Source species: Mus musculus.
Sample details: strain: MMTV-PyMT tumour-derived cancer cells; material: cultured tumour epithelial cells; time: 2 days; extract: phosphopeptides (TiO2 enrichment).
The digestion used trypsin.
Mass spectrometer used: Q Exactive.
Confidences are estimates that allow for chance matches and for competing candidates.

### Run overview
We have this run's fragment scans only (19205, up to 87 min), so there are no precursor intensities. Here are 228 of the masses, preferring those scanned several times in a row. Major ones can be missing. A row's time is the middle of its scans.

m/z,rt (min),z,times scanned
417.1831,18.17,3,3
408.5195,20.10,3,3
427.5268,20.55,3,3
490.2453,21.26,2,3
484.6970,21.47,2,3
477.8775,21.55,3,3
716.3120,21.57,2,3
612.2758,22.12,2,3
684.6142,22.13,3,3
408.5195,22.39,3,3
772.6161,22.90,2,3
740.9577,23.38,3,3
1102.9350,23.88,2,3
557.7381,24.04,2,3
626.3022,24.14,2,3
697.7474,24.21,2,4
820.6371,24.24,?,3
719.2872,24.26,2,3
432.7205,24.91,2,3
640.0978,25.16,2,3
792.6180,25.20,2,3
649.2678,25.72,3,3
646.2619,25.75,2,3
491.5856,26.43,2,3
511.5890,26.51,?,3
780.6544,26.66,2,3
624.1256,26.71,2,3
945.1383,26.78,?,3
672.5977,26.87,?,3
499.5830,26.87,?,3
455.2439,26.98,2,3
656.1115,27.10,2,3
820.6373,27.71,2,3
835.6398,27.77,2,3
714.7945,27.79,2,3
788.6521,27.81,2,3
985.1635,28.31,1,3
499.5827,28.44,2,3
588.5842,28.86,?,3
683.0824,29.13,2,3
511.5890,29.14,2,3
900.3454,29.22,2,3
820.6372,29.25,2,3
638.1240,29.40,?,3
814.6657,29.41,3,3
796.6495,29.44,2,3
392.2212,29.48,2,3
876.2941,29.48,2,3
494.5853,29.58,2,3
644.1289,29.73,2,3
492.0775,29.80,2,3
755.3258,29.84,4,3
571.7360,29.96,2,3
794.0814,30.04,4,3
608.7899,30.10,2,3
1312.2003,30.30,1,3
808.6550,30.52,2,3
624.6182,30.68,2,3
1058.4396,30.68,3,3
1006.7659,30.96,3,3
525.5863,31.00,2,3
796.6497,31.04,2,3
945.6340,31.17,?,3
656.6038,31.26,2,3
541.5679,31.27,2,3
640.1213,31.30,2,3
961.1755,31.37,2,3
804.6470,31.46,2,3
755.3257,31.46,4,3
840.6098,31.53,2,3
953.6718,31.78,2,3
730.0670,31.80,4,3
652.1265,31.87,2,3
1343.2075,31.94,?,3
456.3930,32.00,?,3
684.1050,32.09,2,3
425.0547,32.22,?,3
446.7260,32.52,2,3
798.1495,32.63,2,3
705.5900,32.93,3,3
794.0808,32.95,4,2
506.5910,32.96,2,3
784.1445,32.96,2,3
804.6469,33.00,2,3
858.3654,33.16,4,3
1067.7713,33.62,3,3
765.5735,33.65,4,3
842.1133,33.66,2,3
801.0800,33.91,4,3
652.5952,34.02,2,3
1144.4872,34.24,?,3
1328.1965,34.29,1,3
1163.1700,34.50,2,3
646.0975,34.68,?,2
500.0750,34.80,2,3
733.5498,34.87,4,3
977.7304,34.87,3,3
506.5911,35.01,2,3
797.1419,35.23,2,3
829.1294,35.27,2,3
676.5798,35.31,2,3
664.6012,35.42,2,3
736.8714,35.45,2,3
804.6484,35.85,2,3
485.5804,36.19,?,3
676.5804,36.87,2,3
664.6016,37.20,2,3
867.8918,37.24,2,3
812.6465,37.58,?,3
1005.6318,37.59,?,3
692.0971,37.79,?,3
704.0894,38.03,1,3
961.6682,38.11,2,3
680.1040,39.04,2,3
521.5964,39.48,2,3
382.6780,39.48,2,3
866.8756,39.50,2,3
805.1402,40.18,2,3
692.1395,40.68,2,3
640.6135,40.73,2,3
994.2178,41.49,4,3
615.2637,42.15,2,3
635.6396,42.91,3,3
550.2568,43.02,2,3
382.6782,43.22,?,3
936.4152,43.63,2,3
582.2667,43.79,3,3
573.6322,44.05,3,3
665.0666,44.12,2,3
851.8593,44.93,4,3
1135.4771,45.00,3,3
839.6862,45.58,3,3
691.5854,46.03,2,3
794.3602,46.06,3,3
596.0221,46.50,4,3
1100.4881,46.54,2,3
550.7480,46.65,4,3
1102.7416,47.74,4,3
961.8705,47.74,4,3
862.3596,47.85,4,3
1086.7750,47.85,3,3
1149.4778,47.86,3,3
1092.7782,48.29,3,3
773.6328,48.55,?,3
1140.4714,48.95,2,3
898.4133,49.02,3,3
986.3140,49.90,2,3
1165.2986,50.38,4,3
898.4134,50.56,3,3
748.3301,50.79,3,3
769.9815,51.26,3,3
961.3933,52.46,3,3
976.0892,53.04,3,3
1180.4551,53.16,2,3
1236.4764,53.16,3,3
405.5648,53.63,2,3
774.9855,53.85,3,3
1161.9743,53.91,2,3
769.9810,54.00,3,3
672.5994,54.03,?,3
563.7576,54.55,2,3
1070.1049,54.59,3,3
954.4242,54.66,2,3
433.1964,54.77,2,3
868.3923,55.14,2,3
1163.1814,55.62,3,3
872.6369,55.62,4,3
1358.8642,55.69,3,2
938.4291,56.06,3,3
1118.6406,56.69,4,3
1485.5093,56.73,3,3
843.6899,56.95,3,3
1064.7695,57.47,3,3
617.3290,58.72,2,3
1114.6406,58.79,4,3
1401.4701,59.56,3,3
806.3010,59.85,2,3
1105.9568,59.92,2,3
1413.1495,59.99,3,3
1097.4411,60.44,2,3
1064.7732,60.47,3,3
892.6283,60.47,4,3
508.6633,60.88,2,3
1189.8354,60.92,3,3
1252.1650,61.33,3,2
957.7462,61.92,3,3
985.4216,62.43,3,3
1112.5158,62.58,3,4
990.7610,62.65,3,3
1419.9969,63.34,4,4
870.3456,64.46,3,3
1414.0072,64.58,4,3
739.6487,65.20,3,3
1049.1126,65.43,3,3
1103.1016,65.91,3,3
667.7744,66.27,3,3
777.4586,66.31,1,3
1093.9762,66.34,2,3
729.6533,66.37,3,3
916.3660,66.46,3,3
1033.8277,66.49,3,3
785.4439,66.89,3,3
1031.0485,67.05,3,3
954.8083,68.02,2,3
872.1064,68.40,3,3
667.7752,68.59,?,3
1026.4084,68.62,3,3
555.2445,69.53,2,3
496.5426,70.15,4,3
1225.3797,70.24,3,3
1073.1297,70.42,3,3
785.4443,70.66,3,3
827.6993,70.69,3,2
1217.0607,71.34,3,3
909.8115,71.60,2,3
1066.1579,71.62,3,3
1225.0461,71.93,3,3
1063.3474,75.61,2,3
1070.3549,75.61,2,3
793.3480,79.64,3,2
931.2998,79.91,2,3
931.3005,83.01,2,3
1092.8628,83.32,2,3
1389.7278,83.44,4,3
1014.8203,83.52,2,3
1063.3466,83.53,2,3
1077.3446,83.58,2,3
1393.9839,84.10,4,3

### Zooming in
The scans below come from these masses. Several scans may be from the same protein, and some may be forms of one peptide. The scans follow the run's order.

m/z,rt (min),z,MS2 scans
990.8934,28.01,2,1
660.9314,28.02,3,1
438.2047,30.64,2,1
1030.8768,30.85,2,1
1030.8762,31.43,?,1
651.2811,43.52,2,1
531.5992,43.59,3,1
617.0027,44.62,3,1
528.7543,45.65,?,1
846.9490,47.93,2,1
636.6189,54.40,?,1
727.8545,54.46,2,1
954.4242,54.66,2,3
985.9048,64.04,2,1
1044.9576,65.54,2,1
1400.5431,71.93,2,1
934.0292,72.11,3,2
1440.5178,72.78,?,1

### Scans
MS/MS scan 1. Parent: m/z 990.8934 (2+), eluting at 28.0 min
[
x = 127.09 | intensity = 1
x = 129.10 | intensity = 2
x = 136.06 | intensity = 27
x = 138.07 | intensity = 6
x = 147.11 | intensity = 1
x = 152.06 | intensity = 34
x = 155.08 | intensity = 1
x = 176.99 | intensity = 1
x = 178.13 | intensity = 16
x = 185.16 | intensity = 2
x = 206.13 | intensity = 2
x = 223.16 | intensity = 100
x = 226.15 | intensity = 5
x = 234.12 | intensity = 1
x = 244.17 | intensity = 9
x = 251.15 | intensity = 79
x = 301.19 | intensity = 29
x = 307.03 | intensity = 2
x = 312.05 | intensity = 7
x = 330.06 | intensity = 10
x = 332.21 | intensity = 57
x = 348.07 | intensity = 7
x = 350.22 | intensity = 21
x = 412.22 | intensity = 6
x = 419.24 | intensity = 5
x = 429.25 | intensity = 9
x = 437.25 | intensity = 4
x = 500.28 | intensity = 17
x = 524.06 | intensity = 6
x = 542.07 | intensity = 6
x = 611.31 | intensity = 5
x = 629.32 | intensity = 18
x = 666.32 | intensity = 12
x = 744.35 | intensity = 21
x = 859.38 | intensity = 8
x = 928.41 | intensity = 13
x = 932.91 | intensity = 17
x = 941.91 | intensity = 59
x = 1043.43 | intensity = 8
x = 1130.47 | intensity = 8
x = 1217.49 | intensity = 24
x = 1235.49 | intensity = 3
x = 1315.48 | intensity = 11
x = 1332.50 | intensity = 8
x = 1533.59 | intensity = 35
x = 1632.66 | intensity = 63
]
Assigned peaks: 147.11 (y1 +K), 244.17 (y2 +P), 301.19 (y3 +G), 429.25 (y4 +Q), 500.28 (y5 +A), 629.32 (y6 +E), 744.35 (y7 +D), 859.38 (y8 +D), 1315.48 (y12), 251.15 (b2 +HI), 350.22 (b3 +V), 437.25 (b4 +S), 666.32 (b6 +ND), 129.10 (y1-18), 226.15 (y2-18), 412.22 (y4-17), 611.31 (y6-18), 928.41 (y9-98), 1043.43 (y10-98), 1130.47 (y11-98), 1217.49 (y12-98), 1533.59 (y15-98), 1632.66 (y16-98), 332.21 (b3-18), 419.24 (b4-18), 223.16 (a2), 941.91 (precursor-98(2+)), 127.09 (int GP-28), 155.08 (int GP)
Leading candidate: HIVSNDSSDS[Phospho]DDEAQGPK
Chance of being right: 90%
Next best: HIVSNDSS[Phospho]DSDDEAQGPK (5%)
The doubt is over which residue is modified.
From: Cytosolic phospholipase A2 (Pla2g4a, P47713)

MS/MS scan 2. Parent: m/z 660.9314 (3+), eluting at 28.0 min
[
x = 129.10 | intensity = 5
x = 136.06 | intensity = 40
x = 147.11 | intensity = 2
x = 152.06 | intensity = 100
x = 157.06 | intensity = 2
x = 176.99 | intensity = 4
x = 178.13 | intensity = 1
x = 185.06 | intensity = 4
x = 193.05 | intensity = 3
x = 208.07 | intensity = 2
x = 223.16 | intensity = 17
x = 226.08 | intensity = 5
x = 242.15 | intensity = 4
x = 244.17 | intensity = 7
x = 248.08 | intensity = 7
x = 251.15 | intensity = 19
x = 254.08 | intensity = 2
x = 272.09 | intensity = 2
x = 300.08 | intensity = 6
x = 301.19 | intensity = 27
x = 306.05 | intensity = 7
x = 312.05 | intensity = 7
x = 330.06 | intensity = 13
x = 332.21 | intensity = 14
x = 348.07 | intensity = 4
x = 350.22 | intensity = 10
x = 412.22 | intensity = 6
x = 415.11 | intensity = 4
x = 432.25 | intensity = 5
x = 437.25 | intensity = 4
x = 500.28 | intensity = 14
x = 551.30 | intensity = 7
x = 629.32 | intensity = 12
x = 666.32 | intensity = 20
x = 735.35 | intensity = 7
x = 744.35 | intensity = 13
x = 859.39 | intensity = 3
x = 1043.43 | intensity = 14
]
Assigned peaks: 147.11 (y1 +K), 244.17 (y2 +P), 301.19 (y3 +G), 500.28 (y5 +AQ), 629.32 (y6 +E), 744.35 (y7 +D), 859.39 (y8 +D), 251.15 (b2 +HI), 350.22 (b3 +V), 437.25 (b4 +S), 551.30 (b5 +N), 666.32 (b6 +D), 129.10 (y1-18), 412.22 (y4-17), 1043.43 (y10-98), 332.21 (b3-18), 735.35 (b7-18), 223.16 (a2)
Leading candidate: HIVSNDSSDS[Phospho]DDEAQGPK
Chance of being right: 40%
Next best: HIVSNDS[Phospho]SDSDDEAQGPK (40%); HIVSNDSS[Phospho]DSDDEAQGPK (20%)
The doubt is over which residue is modified.
From: Cytosolic phospholipase A2 (Pla2g4a, P47713)

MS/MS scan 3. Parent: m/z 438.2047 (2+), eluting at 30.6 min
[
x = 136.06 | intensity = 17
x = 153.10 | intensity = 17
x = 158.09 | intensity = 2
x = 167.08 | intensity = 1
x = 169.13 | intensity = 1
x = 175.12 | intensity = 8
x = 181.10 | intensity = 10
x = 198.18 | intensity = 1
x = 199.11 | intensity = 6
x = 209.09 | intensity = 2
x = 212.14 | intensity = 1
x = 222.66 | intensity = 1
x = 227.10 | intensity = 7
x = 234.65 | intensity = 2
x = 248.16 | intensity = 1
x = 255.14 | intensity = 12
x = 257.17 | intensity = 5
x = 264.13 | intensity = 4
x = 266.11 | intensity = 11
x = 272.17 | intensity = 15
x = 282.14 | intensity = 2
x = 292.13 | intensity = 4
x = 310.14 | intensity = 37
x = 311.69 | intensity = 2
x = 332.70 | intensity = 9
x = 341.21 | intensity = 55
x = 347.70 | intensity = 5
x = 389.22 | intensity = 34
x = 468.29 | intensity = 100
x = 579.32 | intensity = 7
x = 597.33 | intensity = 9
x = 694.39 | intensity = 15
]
Assigned peaks: 175.12 (y1 +R), 272.17 (y2 +P), 468.29 (y4 +PV), 234.65 (y4(2+)), 597.33 (y5 +E), 694.39 (y6 +P), 347.70 (y6(2+)), 158.09 (y1-17), 255.14 (y2-17), 579.32 (y5-18), 181.10 (b2-98), 310.14 (b3-98), 389.22 (precursor-98(2+)), 199.11 (int PE-28), 209.09 (int PE-18), 227.10 (int PE)
Leading candidate: T[Phospho]PEPVPR
Chance of being right: 99%
Next best: nothing close
From: Septin-9 (Septin9, Q80UG5)

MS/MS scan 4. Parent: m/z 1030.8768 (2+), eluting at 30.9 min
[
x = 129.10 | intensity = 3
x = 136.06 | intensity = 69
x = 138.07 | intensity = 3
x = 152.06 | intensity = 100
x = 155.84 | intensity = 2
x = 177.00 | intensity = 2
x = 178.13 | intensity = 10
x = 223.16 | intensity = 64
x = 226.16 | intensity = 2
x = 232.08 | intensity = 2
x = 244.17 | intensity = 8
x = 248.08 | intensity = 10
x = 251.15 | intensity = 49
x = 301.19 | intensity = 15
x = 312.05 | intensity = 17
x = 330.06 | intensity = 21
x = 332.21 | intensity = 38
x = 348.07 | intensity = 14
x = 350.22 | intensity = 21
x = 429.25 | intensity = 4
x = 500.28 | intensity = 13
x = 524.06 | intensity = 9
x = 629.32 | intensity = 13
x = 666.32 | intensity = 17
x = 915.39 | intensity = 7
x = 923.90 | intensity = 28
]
Assigned peaks: 244.17 (y2 +PK), 301.19 (y3 +G), 429.25 (y4 +Q), 500.28 (y5 +A), 629.32 (y6 +E), 251.15 (b2 +HI), 350.22 (b3 +V), 666.32 (b6 +SND), 129.10 (y1-18), 226.16 (y2-18), 332.21 (b3-18), 223.16 (a2)
Leading candidate: HIVSNDS[Phospho]SDS[Phospho]DDEAQGPK
Chance of being right: 35%
Next best: HIVSNDSS[Phospho]DS[Phospho]DDEAQGPK (30%); HIVSNDS[Phospho]S[Phospho]DSDDEAQGPK (25%)
The doubt is over which residue is modified.
From: Cytosolic phospholipase A2 (Pla2g4a, P47713)

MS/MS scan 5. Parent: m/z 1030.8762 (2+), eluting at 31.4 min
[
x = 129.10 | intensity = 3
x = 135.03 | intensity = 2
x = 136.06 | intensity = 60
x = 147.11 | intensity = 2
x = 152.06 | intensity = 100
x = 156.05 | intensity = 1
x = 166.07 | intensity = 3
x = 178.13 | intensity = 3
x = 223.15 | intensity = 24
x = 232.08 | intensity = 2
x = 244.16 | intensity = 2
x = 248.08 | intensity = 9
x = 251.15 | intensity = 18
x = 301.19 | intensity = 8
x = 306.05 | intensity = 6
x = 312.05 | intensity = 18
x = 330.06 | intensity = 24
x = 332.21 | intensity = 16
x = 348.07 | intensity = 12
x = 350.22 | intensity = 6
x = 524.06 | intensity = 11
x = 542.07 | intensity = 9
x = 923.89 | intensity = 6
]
Assigned peaks: 147.11 (y1 +K), 244.16 (y2 +P), 301.19 (y3 +G), 251.15 (b2 +HI), 350.22 (b3 +V), 129.10 (y1-18), 332.21 (b3-18), 223.15 (a2)
Leading candidate: HIVSNDS[Phospho]SDS[Phospho]DDEAQGPK
Chance of being right: 15%
Next best: HIVS[Phospho]NDSSDS[Phospho]DDEAQGPK (15%); HIVSNDSS[Phospho]DS[Phospho]DDEAQGPK (15%); HIVSNDS[Phospho]S[Phospho]DSDDEAQGPK (15%); another sequence or form (40%)
The doubt is over which residue is modified.
From: Cytosolic phospholipase A2 (Pla2g4a, P47713), if the peptide is right

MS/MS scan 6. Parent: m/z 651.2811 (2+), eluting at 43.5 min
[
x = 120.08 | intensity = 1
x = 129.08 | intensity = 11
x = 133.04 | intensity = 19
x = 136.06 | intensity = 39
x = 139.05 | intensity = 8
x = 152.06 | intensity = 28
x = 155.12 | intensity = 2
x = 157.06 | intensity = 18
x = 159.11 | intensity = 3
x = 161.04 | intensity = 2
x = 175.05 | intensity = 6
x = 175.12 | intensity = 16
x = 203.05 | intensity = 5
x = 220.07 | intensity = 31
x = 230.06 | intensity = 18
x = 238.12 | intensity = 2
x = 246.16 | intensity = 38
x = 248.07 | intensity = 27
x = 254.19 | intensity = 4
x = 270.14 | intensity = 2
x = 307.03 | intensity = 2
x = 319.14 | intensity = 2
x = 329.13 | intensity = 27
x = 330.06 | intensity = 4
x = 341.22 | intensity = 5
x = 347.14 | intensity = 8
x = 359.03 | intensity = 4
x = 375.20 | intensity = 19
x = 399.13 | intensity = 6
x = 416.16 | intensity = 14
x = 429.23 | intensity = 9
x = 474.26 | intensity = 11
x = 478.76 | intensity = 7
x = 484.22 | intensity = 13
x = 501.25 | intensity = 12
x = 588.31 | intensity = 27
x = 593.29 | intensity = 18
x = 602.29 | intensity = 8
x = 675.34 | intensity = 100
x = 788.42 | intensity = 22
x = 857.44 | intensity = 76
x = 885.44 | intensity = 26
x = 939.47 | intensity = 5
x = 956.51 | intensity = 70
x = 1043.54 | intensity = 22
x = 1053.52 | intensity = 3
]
Assigned peaks: 175.12 (y1 +R), 246.16 (y2 +A), 375.20 (y3 +E), 474.26 (y4 +V), 588.31 (y5 +N), 675.34 (y6 +S), 788.42 (y7 +L), 248.07 (b2 +C[Carbamidomethyl]S), 347.14 (b3 +V), 857.44 (y8-98), 429.23 (y8-98(2+)), 956.51 (y9-98), 478.76 (y9-98(2+)), 1043.54 (y10-98), 230.06 (b2-18), 329.13 (b3-18), 416.16 (b4-98), 133.04 (a1), 220.07 (a2), 319.14 (a3), 602.29 (precursor-98(2+))
Leading candidate: C[Carbamidomethyl]SVS[Phospho]LSNVEAR
Chance of being right: 99%
Next best: nothing close
From: Cytosolic phospholipase A2 (Pla2g4a, P47713)

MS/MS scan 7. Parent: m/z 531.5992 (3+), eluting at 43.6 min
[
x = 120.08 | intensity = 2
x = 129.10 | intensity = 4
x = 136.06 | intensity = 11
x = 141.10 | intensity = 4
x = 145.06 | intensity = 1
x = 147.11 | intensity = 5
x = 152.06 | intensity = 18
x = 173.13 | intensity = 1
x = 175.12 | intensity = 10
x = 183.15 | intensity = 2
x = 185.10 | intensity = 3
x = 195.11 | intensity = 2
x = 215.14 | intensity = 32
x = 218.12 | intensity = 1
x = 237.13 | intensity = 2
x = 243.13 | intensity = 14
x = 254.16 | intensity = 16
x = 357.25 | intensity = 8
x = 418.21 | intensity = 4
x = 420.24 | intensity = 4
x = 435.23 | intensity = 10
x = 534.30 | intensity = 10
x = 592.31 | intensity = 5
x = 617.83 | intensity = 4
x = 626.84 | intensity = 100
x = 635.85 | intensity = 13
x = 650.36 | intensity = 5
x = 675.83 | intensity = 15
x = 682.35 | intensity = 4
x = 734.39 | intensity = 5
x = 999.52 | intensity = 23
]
Assigned peaks: 175.12 (y1 +R), 435.23 (y3 +PY), 218.12 (y3(2+)), 534.30 (y4 +V), 734.39 (y6 +AE), 675.83 (y11(2+)), 243.13 (b2 +LE), 418.21 (y3-17), 999.52 (y9-98), 626.84 (y11-98(2+)), 215.14 (a2), 254.16 (int PR)
Leading candidate: LEPRPS[Phospho]VAEVPYR
Chance of being right: 99%
Next best: nothing close
From: Septin-9 (Septin9, Q80UG5)

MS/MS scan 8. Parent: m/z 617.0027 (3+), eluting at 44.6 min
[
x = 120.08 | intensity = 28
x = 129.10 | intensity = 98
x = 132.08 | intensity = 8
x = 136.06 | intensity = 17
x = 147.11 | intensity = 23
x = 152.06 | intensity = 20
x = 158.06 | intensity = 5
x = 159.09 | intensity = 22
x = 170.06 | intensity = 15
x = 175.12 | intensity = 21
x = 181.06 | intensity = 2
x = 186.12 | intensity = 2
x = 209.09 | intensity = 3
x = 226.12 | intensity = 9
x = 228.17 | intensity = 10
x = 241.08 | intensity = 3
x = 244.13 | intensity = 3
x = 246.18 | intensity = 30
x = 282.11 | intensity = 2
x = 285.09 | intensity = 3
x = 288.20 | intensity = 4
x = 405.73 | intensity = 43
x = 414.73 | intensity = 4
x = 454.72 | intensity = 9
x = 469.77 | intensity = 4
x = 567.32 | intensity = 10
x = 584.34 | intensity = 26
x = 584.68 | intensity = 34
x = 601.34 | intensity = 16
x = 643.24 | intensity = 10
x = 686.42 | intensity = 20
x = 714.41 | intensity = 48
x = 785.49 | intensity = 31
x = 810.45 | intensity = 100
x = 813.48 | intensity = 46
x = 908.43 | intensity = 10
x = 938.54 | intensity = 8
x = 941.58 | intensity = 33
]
Assigned peaks: 175.12 (y1 +R), 288.20 (y2 +L), 908.43 (y7), 454.72 (y7(2+)), 601.34 (b5), 714.41 (b6 +I), 813.48 (b7 +V), 941.58 (b8 +K), 810.45 (y7-98), 405.73 (y7-98(2+)), 938.54 (y8-98), 469.77 (y8-98(2+)), 686.42 (a6), 785.49 (a7), 584.34 (precursor-98(3+)), 226.12 (int PQ), 228.17 (int VK), 584.68 (precursor-98(3+) iso1)
Leading candidate: RTEITIVKPQES[Phospho]VLR
Chance of being right: 90%
Next best: nothing close
From: Septin-9 (Septin9, Q80UG5)

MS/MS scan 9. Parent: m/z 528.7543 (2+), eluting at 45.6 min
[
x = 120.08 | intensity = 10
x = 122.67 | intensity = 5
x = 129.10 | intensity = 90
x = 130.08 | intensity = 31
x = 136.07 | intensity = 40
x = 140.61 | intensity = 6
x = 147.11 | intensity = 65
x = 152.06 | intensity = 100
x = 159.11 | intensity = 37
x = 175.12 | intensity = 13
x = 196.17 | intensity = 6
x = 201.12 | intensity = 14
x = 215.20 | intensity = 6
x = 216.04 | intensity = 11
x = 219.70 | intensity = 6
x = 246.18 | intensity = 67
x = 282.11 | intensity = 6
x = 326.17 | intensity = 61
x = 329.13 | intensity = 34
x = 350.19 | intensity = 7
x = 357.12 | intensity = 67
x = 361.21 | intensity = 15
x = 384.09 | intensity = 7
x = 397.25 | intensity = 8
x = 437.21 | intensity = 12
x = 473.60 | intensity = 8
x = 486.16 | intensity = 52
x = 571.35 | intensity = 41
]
Assigned peaks: 147.11 (y1 +K), 246.18 (y2 +V), 361.21 (y3 +D), 571.35 (y5 +PL), 357.12 (b2 +IY[Phospho]), 486.16 (b3 +E), 129.10 (y1-18), 130.08 (y1-17), 329.13 (a2), 326.17 (int PLD), 216.04 (imm(Y(ph)))
Leading candidate: IY[Phospho]EPLDVK
Chance of being right: 99%
Next best: nothing close
From: Cytosolic phospholipase A2 (Pla2g4a, P47713)

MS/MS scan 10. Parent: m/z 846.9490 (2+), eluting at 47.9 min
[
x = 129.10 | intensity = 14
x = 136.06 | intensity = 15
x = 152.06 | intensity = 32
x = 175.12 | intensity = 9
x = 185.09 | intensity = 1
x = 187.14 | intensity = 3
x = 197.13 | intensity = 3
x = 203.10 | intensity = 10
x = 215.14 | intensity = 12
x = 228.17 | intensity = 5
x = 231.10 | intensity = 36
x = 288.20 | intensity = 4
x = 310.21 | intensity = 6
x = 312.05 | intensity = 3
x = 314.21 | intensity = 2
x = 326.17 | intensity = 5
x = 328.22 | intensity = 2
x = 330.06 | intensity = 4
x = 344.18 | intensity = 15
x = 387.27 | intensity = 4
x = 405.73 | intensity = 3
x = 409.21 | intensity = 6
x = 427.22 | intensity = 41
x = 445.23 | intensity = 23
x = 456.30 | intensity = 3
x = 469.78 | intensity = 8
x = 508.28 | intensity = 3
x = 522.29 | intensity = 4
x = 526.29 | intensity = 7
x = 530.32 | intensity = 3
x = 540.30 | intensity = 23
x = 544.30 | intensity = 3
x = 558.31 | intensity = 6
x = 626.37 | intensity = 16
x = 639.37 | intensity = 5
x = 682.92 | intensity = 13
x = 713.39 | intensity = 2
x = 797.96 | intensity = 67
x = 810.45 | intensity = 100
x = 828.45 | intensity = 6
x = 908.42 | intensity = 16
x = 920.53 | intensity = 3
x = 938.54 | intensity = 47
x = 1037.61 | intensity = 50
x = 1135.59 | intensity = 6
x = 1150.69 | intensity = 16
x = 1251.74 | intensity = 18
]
Compared with scan 8, the neutral mass is about 156.10 Da lighter. Recurring here: that scan's y1, y2 and y7. Shifted by that mass: scan 8's b5 to 445.23 (b4 here), b6 to 558.31 (b5 here).
Assigned peaks: 175.12 (y1 +R), 288.20 (y2 +L), 387.27 (y3 +V), 908.42 (y7), 1135.59 (y9 +VK), 231.10 (b2 +TE), 344.18 (b3 +I), 445.23 (b4 +T), 558.31 (b5 +I), 456.30 (y4-98), 713.39 (y6-98), 810.45 (y7-98), 405.73 (y7-98(2+)), 938.54 (y8-98), 469.78 (y8-98(2+)), 1037.61 (y9-98), 1150.69 (y10-98), 1251.74 (y11-98), 626.37 (y11-98(2+)), 682.92 (y12-98(2+)), 326.17 (b3-18), 427.22 (b4-18), 540.30 (b5-18), 639.37 (b6-18), 203.10 (a2), 530.32 (a5), 797.96 (precursor-98(2+)), 187.14 (int IT-28), 197.13 (int IT-18), 215.14 (int IT), 228.17 (int VK), 310.21 (int ITI-18), 314.21 (int TIV), 328.22 (int ITI)
Leading candidate: TEITIVKPQES[Phospho]VLR
Chance of being right: 99%
Next best: nothing close
From: Septin-9 (Septin9, Q80UG5)

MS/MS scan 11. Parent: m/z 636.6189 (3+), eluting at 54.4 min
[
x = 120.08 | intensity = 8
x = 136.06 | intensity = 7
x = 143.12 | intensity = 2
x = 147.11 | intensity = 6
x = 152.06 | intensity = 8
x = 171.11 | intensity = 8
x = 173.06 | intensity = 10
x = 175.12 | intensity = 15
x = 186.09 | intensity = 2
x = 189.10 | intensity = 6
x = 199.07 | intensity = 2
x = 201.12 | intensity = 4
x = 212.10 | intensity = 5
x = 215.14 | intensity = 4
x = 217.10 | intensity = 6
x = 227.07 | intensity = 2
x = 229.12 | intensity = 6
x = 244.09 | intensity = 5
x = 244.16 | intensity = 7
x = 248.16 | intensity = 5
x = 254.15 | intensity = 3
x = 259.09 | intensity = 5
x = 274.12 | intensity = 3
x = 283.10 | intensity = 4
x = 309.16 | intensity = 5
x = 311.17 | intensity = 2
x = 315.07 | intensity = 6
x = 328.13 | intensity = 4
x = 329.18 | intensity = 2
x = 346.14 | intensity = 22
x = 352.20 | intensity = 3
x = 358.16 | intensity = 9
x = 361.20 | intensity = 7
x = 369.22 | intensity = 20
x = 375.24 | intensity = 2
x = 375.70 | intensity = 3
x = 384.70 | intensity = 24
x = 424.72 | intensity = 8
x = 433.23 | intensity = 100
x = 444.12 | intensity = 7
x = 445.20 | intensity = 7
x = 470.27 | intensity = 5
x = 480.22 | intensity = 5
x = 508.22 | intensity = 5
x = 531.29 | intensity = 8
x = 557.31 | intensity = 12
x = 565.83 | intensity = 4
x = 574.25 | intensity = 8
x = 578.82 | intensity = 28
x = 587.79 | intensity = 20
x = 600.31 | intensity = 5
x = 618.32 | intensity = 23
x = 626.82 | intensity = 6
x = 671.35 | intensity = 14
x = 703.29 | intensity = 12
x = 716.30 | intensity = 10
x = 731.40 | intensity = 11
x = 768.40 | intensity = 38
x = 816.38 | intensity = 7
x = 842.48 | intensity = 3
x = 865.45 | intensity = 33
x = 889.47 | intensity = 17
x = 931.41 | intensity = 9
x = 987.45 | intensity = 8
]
Assigned peaks: 175.12 (y1 +R), 369.22 (y3 +PP), 470.27 (y4 +T), 557.31 (y5 +S), 671.35 (y6 +N), 768.40 (y7 +P), 384.70 (y7(2+)), 865.45 (y8 +P), 433.23 (y8(2+)), 315.07 (b2 +S[Phospho]F), 444.12 (b3 +E), 352.20 (y3-17), 375.70 (y7-18(2+)), 424.72 (y8-17(2+)), 217.10 (b2-98), 346.14 (b3-98), 574.25 (b5-98), 703.29 (b6-98), 816.38 (b7-98), 201.12 (int EV-28), 212.10 (int PN), 229.12 (int EV), 259.09 (int EE), 309.16 (int PPN), 358.16 (int EVE), 120.08 (imm(F))
Leading candidate: S[Phospho]FEVEEIEPPNSTPPR
Chance of being right: 99%
Next best: nothing close
From: Septin-9 (Septin9, Q80UG5)

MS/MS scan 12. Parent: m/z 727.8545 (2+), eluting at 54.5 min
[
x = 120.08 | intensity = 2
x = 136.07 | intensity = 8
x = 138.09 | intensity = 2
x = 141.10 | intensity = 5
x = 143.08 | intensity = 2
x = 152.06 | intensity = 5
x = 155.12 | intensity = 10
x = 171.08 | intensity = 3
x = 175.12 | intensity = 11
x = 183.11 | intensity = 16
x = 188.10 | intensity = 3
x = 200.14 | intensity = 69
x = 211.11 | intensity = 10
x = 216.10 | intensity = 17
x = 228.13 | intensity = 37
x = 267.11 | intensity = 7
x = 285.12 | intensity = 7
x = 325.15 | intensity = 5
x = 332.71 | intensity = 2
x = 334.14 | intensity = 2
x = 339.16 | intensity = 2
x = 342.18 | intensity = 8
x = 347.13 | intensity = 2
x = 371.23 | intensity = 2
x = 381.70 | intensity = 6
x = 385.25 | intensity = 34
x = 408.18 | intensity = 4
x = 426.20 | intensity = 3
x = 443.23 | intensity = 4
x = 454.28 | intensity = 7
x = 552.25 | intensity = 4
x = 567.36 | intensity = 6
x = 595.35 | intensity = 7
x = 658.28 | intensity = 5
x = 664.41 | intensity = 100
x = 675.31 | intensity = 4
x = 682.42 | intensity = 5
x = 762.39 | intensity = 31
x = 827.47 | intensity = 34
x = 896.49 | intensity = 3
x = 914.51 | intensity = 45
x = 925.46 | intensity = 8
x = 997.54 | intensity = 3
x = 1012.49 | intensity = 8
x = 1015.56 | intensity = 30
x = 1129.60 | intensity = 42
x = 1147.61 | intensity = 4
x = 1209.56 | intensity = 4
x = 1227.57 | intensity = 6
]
Assigned peaks: 175.12 (y1 +R), 385.25 (y3 +PL), 552.25 (y4 +S[Phospho]), 762.39 (y6 +PL), 381.70 (y6(2+)), 925.46 (y7 +Y), 1012.49 (y8 +S), 1227.57 (y10 +NT), 228.13 (b2 +NL), 342.18 (b3 +N), 443.23 (b4 +T), 454.28 (y4-98), 567.36 (y5-98), 664.41 (y6-98), 332.71 (y6-98(2+)), 827.47 (y7-98), 914.51 (y8-98), 1015.56 (y9-98), 1129.60 (y10-98), 1209.56 (y10-18), 211.11 (b2-17), 325.15 (b3-17), 426.20 (b4-17), 675.31 (b6-18), 200.14 (a2), 188.10 (int NT-28), 216.10 (int NT)
Leading candidate: NLNTSYPLS[Phospho]PLR
Chance of being right: 99%
Next best: nothing close
From: Cytosolic phospholipase A2 (Pla2g4a, P47713)

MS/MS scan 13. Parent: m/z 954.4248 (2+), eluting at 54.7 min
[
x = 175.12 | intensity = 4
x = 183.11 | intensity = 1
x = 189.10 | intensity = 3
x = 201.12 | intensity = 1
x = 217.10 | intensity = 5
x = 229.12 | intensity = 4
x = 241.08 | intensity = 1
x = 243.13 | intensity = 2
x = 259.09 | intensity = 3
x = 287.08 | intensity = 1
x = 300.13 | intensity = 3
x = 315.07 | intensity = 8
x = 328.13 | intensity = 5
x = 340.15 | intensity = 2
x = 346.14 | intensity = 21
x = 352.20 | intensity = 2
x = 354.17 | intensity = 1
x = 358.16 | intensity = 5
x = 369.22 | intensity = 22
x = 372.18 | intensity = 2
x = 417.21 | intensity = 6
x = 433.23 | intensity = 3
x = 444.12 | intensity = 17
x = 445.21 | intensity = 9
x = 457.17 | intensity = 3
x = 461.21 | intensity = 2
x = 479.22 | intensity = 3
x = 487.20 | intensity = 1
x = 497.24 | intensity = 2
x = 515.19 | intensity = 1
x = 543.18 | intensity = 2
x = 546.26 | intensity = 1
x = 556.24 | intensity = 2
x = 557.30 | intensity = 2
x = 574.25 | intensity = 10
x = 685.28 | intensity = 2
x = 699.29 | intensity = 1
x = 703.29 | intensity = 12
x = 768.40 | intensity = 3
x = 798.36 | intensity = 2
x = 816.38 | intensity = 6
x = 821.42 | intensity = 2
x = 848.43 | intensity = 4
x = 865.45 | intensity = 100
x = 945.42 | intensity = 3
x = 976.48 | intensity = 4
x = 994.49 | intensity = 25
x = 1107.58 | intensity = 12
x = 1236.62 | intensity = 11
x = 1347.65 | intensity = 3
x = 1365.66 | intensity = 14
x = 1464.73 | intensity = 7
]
The same neutral mass as scan 11, in a different charge state and at about the same time. The peaks in common include scan 11's b2, b3, y1, y3, y5, y7, y8 and y8(2+).
Assigned peaks: 175.12 (y1 +R), 369.22 (y3 +PP), 557.30 (y5 +ST), 768.40 (y7 +PN), 865.45 (y8 +P), 433.23 (y8(2+)), 994.49 (y9 +E), 1107.58 (y10 +I), 1236.62 (y11 +E), 1365.66 (y12 +E), 1464.73 (y13 +V), 315.07 (b2 +S[Phospho]F), 444.12 (b3 +E), 543.18 (b4 +V), 352.20 (y3-17), 848.43 (y8-17), 976.48 (y9-18), 1347.65 (y12-18), 217.10 (b2-98), 346.14 (b3-98), 445.21 (b4-98), 574.25 (b5-98), 703.29 (b6-98), 816.38 (b7-98), 287.08 (a2), 515.19 (a4), 945.42 (precursor-18(2+)), 201.12 (int EV-28), 229.12 (int EV), 241.08 (int EE-18), 243.13 (int EI), 259.09 (int EE), 340.15 (int EVE-18), 354.17 (int EEI-18), 358.16 (int EVE), 372.18 (int EEI), 487.20 (int EVEE), 497.24 (int PPNST)
Leading candidate: S[Phospho]FEVEEIEPPNSTPPR
Chance of being right: 99%
Next best: nothing close
From: Septin-9 (Septin9, Q80UG5)

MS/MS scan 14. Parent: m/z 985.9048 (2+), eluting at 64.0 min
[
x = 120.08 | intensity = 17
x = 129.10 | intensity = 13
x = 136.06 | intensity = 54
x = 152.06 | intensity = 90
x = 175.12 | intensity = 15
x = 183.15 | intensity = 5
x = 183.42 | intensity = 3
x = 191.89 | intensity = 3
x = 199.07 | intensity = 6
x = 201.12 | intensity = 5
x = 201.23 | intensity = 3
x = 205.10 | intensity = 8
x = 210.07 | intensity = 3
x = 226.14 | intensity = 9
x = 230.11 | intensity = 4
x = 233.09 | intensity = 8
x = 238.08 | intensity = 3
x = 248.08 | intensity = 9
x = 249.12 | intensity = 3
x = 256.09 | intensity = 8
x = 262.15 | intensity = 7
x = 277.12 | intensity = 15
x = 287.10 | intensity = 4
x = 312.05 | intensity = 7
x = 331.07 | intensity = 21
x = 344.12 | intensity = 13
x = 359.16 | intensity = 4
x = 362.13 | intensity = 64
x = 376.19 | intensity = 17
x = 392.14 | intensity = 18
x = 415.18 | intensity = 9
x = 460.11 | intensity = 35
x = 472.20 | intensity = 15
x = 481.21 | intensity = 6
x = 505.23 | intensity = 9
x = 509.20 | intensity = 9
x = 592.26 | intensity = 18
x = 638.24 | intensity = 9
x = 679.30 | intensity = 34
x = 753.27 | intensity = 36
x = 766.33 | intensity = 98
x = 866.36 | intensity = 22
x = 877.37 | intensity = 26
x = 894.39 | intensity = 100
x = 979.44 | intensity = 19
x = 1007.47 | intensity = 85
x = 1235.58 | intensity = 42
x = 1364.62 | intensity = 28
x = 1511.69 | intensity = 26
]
Assigned peaks: 175.12 (y1 +R), 262.15 (y2 +S), 376.19 (y3 +N), 505.23 (y4 +E), 592.26 (y5 +S), 679.30 (y6 +S), 766.33 (y7 +S), 894.39 (y8 +Q), 1007.47 (y9 +L), 1235.58 (y11 +DL), 1364.62 (y12 +E), 1511.69 (y13 +F), 331.07 (b2 +S[Phospho]Y), 460.11 (b3 +E), 359.16 (y3-17), 233.09 (b2-98), 362.13 (b3-98), 509.20 (b4-98), 638.24 (b5-98), 753.27 (b6-98), 866.36 (b7-98), 979.44 (b8-98), 249.12 (int EF-28), 277.12 (int EF), 392.14 (int FED), 120.08 (imm(F))
Leading candidate: S[Phospho]YEFEDLLQSSSENSR
Chance of being right: 99%
Next best: nothing close
From: DENN domain-containing protein 2A (Dennd2a, Q8C4S8)

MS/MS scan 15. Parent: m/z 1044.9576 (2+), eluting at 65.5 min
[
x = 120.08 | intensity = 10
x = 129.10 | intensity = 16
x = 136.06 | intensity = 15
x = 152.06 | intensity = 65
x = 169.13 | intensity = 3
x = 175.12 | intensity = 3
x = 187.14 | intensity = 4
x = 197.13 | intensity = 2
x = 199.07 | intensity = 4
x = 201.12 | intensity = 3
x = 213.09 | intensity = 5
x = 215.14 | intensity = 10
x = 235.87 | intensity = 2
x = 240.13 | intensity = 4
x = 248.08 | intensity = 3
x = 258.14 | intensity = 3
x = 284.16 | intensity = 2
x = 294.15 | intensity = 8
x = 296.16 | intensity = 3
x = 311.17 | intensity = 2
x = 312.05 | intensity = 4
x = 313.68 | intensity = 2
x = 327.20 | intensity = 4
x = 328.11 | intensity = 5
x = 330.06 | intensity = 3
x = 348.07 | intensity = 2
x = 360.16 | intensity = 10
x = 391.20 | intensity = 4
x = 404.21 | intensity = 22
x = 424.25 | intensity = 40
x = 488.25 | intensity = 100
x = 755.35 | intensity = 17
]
Assigned peaks: 294.15 (y2 +M[Oxidation]K), 391.20 (y3 +P), 488.25 (y4 +P), 215.14 (b2 +TL), 129.10 (y1-18), 327.20 (y3-64), 424.25 (y4-64), 197.13 (b2-18), 284.16 (b3-98), 755.35 (b7-98), 187.14 (a2)
Leading candidate: TLS[Phospho]EENVYEDILDPPM[Oxidation]K
Chance of being right: 75%
Next best: T[Phospho]LSEENVYEDILDPPM[Oxidation]K (10%); another sequence or form (15%)
The doubt is over which residue is modified.
From: DENN domain-containing protein 2A (Dennd2a, Q8C4S8)

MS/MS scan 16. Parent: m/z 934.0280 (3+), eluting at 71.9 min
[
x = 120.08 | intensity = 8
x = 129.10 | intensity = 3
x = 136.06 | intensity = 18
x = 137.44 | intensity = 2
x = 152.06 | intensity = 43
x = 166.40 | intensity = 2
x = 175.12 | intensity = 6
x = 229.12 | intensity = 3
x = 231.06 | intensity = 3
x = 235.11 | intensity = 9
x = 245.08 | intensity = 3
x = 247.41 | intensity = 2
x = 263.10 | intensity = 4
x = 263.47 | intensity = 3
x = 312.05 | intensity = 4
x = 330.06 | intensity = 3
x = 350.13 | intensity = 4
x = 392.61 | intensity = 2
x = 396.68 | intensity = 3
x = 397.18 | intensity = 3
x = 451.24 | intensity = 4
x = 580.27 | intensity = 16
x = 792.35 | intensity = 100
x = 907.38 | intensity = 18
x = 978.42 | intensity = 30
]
Assigned peaks: 175.12 (y1 +R), 580.27 (y4 +EFE), 792.35 (y6 +PD), 396.68 (y6(2+)), 907.38 (y7 +D), 978.42 (y8 +A), 263.10 (b2 +DF), 350.13 (b3 +S), 235.11 (a2), 229.12 (int LD), 231.06 (int DD), 245.08 (int DE), 120.08 (imm(F))
Leading candidate: DFSS[Phospho]QDSFDDELDAAVADPDEFER
Chance of being right: 45%
Next best: DFSSQDS[Phospho]FDDELDAAVADPDEFER (40%); DFS[Phospho]SQDSFDDELDAAVADPDEFER (5%)
The doubt is over which residue is modified.
From: Cytosolic phospholipase A2 (Pla2g4a, P47713)

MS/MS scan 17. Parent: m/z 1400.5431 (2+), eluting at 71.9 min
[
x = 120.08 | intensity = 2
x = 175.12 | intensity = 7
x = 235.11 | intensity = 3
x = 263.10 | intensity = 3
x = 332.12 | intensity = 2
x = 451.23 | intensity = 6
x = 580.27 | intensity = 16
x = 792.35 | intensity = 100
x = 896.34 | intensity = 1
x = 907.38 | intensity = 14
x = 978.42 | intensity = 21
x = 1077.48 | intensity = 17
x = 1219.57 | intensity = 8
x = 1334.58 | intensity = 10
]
Assigned peaks: 175.12 (y1 +R), 451.23 (y3 +FE), 580.27 (y4 +E), 792.35 (y6 +PD), 907.38 (y7 +D), 978.42 (y8 +A), 1077.48 (y9 +V), 1219.57 (y11 +AA), 1334.58 (y12 +D), 263.10 (b2 +DF), 332.12 (b3-98), 896.34 (b8-98), 235.11 (a2), 120.08 (imm(F))
Leading candidate: DFS[Phospho]SQDSFDDELDAAVADPDEFER
Chance of being right: 50%
Next best: DFSSQDS[Phospho]FDDELDAAVADPDEFER (25%); DFSS[Phospho]QDSFDDELDAAVADPDEFER (20%)
The doubt is over which residue is modified.
From: Cytosolic phospholipase A2 (Pla2g4a, P47713)

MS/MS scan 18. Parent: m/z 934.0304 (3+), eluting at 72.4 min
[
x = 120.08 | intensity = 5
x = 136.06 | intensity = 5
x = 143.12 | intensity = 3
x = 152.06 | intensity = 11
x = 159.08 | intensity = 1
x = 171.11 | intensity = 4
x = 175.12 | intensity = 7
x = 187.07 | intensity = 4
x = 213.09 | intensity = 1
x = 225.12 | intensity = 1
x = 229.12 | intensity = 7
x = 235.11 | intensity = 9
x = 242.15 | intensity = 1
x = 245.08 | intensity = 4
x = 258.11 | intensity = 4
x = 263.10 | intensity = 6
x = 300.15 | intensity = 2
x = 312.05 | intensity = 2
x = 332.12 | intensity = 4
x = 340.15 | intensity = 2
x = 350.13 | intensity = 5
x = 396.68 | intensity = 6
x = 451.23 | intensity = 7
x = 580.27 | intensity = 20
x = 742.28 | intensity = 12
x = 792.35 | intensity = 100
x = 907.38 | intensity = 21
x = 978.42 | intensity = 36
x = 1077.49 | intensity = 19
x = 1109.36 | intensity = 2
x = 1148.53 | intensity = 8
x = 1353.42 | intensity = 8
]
Assigned peaks: 175.12 (y1 +R), 451.23 (y3 +FE), 580.27 (y4 +E), 792.35 (y6 +PD), 396.68 (y6(2+)), 907.38 (y7 +D), 978.42 (y8 +A), 1077.49 (y9 +V), 1148.53 (y10 +A), 263.10 (b2 +DF), 350.13 (b3 +S), 1353.42 (b11), 332.12 (b3-18), 235.11 (a2), 143.12 (int AV-28), 159.08 (int DA-28), 171.11 (int AV), 187.07 (int DA), 213.09 (int DP), 229.12 (int LD), 242.15 (int AAV), 245.08 (int DE), 258.11 (int DAA), 300.15 (int LDA), 120.08 (imm(F))
Leading candidate: DFSSQDS[Phospho]FDDELDAAVADPDEFER
Chance of being right: 55%
Next best: DFSS[Phospho]QDSFDDELDAAVADPDEFER (40%)
The doubt is over which residue is modified.
From: Cytosolic phospholipase A2 (Pla2g4a, P47713)

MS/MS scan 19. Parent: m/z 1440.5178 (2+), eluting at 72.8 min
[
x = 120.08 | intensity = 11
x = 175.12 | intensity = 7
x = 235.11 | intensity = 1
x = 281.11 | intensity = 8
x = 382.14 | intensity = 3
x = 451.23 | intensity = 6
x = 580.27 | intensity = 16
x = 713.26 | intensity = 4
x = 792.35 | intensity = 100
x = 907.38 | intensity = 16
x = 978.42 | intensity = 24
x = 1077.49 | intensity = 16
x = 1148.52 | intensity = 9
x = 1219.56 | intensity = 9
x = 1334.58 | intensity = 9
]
Assigned peaks: 175.12 (y1 +R), 451.23 (y3 +FE), 580.27 (y4 +E), 792.35 (y6 +PD), 907.38 (y7 +D), 978.42 (y8 +A), 1077.49 (y9 +V), 1148.52 (y10 +A), 1219.56 (y11 +A), 1334.58 (y12 +D), 235.11 (a2), 120.08 (imm(F))
Leading candidate: DFSS[Phospho]QDS[Phospho]FDDELDAAVADPDEFER
Chance of being right: 30%
Next best: DFS[Phospho]SQDS[Phospho]FDDELDAAVADPDEFER (30%); DFS[Phospho]S[Phospho]QDSFDDELDAAVADPDEFER (30%)
The doubt is over which residue is modified.
From: Cytosolic phospholipase A2 (Pla2g4a, P47713)

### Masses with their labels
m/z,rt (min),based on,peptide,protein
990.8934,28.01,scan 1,HIVSNDSSDS[Phospho]DDEAQGPK (site uncertain),Pla2g4a
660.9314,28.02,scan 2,HIVSNDSSDS[Phospho]DDEAQGPK (site uncertain),Pla2g4a
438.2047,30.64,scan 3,T[Phospho]PEPVPR,Septin9
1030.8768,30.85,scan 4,HIVSNDS[Phospho]SDS[Phospho]DDEAQGPK (site uncertain),Pla2g4a
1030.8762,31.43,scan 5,HIVSNDS[Phospho]SDS[Phospho]DDEAQGPK (only a guess),"Pla2g4a, if the peptide is right"
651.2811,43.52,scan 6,C[Carbamidomethyl]SVS[Phospho]LSNVEAR,Pla2g4a
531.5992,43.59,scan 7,LEPRPS[Phospho]VAEVPYR,Septin9
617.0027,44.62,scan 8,RTEITIVKPQES[Phospho]VLR,Septin9
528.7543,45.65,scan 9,IY[Phospho]EPLDVK,Pla2g4a
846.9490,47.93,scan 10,TEITIVKPQES[Phospho]VLR,Septin9
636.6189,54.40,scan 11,S[Phospho]FEVEEIEPPNSTPPR,Septin9
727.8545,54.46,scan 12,NLNTSYPLS[Phospho]PLR,Pla2g4a
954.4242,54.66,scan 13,S[Phospho]FEVEEIEPPNSTPPR,Septin9
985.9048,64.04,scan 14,S[Phospho]YEFEDLLQSSSENSR,Dennd2a
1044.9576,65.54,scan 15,TLS[Phospho]EENVYEDILDPPM[Oxidation]K (site uncertain),Dennd2a
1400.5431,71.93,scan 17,DFS[Phospho]SQDSFDDELDAAVADPDEFER (site uncertain),Pla2g4a
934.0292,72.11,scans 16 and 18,DFSSQDS[Phospho]FDDELDAAVADPDEFER (site uncertain),Pla2g4a
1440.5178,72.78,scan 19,DFSS[Phospho]QDS[Phospho]FDDELDAAVADPDEFER (site uncertain),Pla2g4a

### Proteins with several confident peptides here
- Scans 1, 2, 4, 6, 9, 12, 16, 17, 18 and 19: 5 peptides of Cytosolic phospholipase A2 (Pla2g4a, P47713). These scans cover residues 428-445, 497-540 and 725-735 of its 748 residues. Scan 5 may belong here too.
- Scans 3, 7, 8, 10, 11 and 13: 5 peptides of Septin-9 (Septin9, Q80UG5). These scans cover residues 30-45, 143-164 and 223-235 of its 583 residues.
- Scans 14 and 15: 2 peptides of DENN domain-containing protein 2A (Dennd2a, Q8C4S8). These scans cover residues 327-342 and 356-372 of its 1000 residues.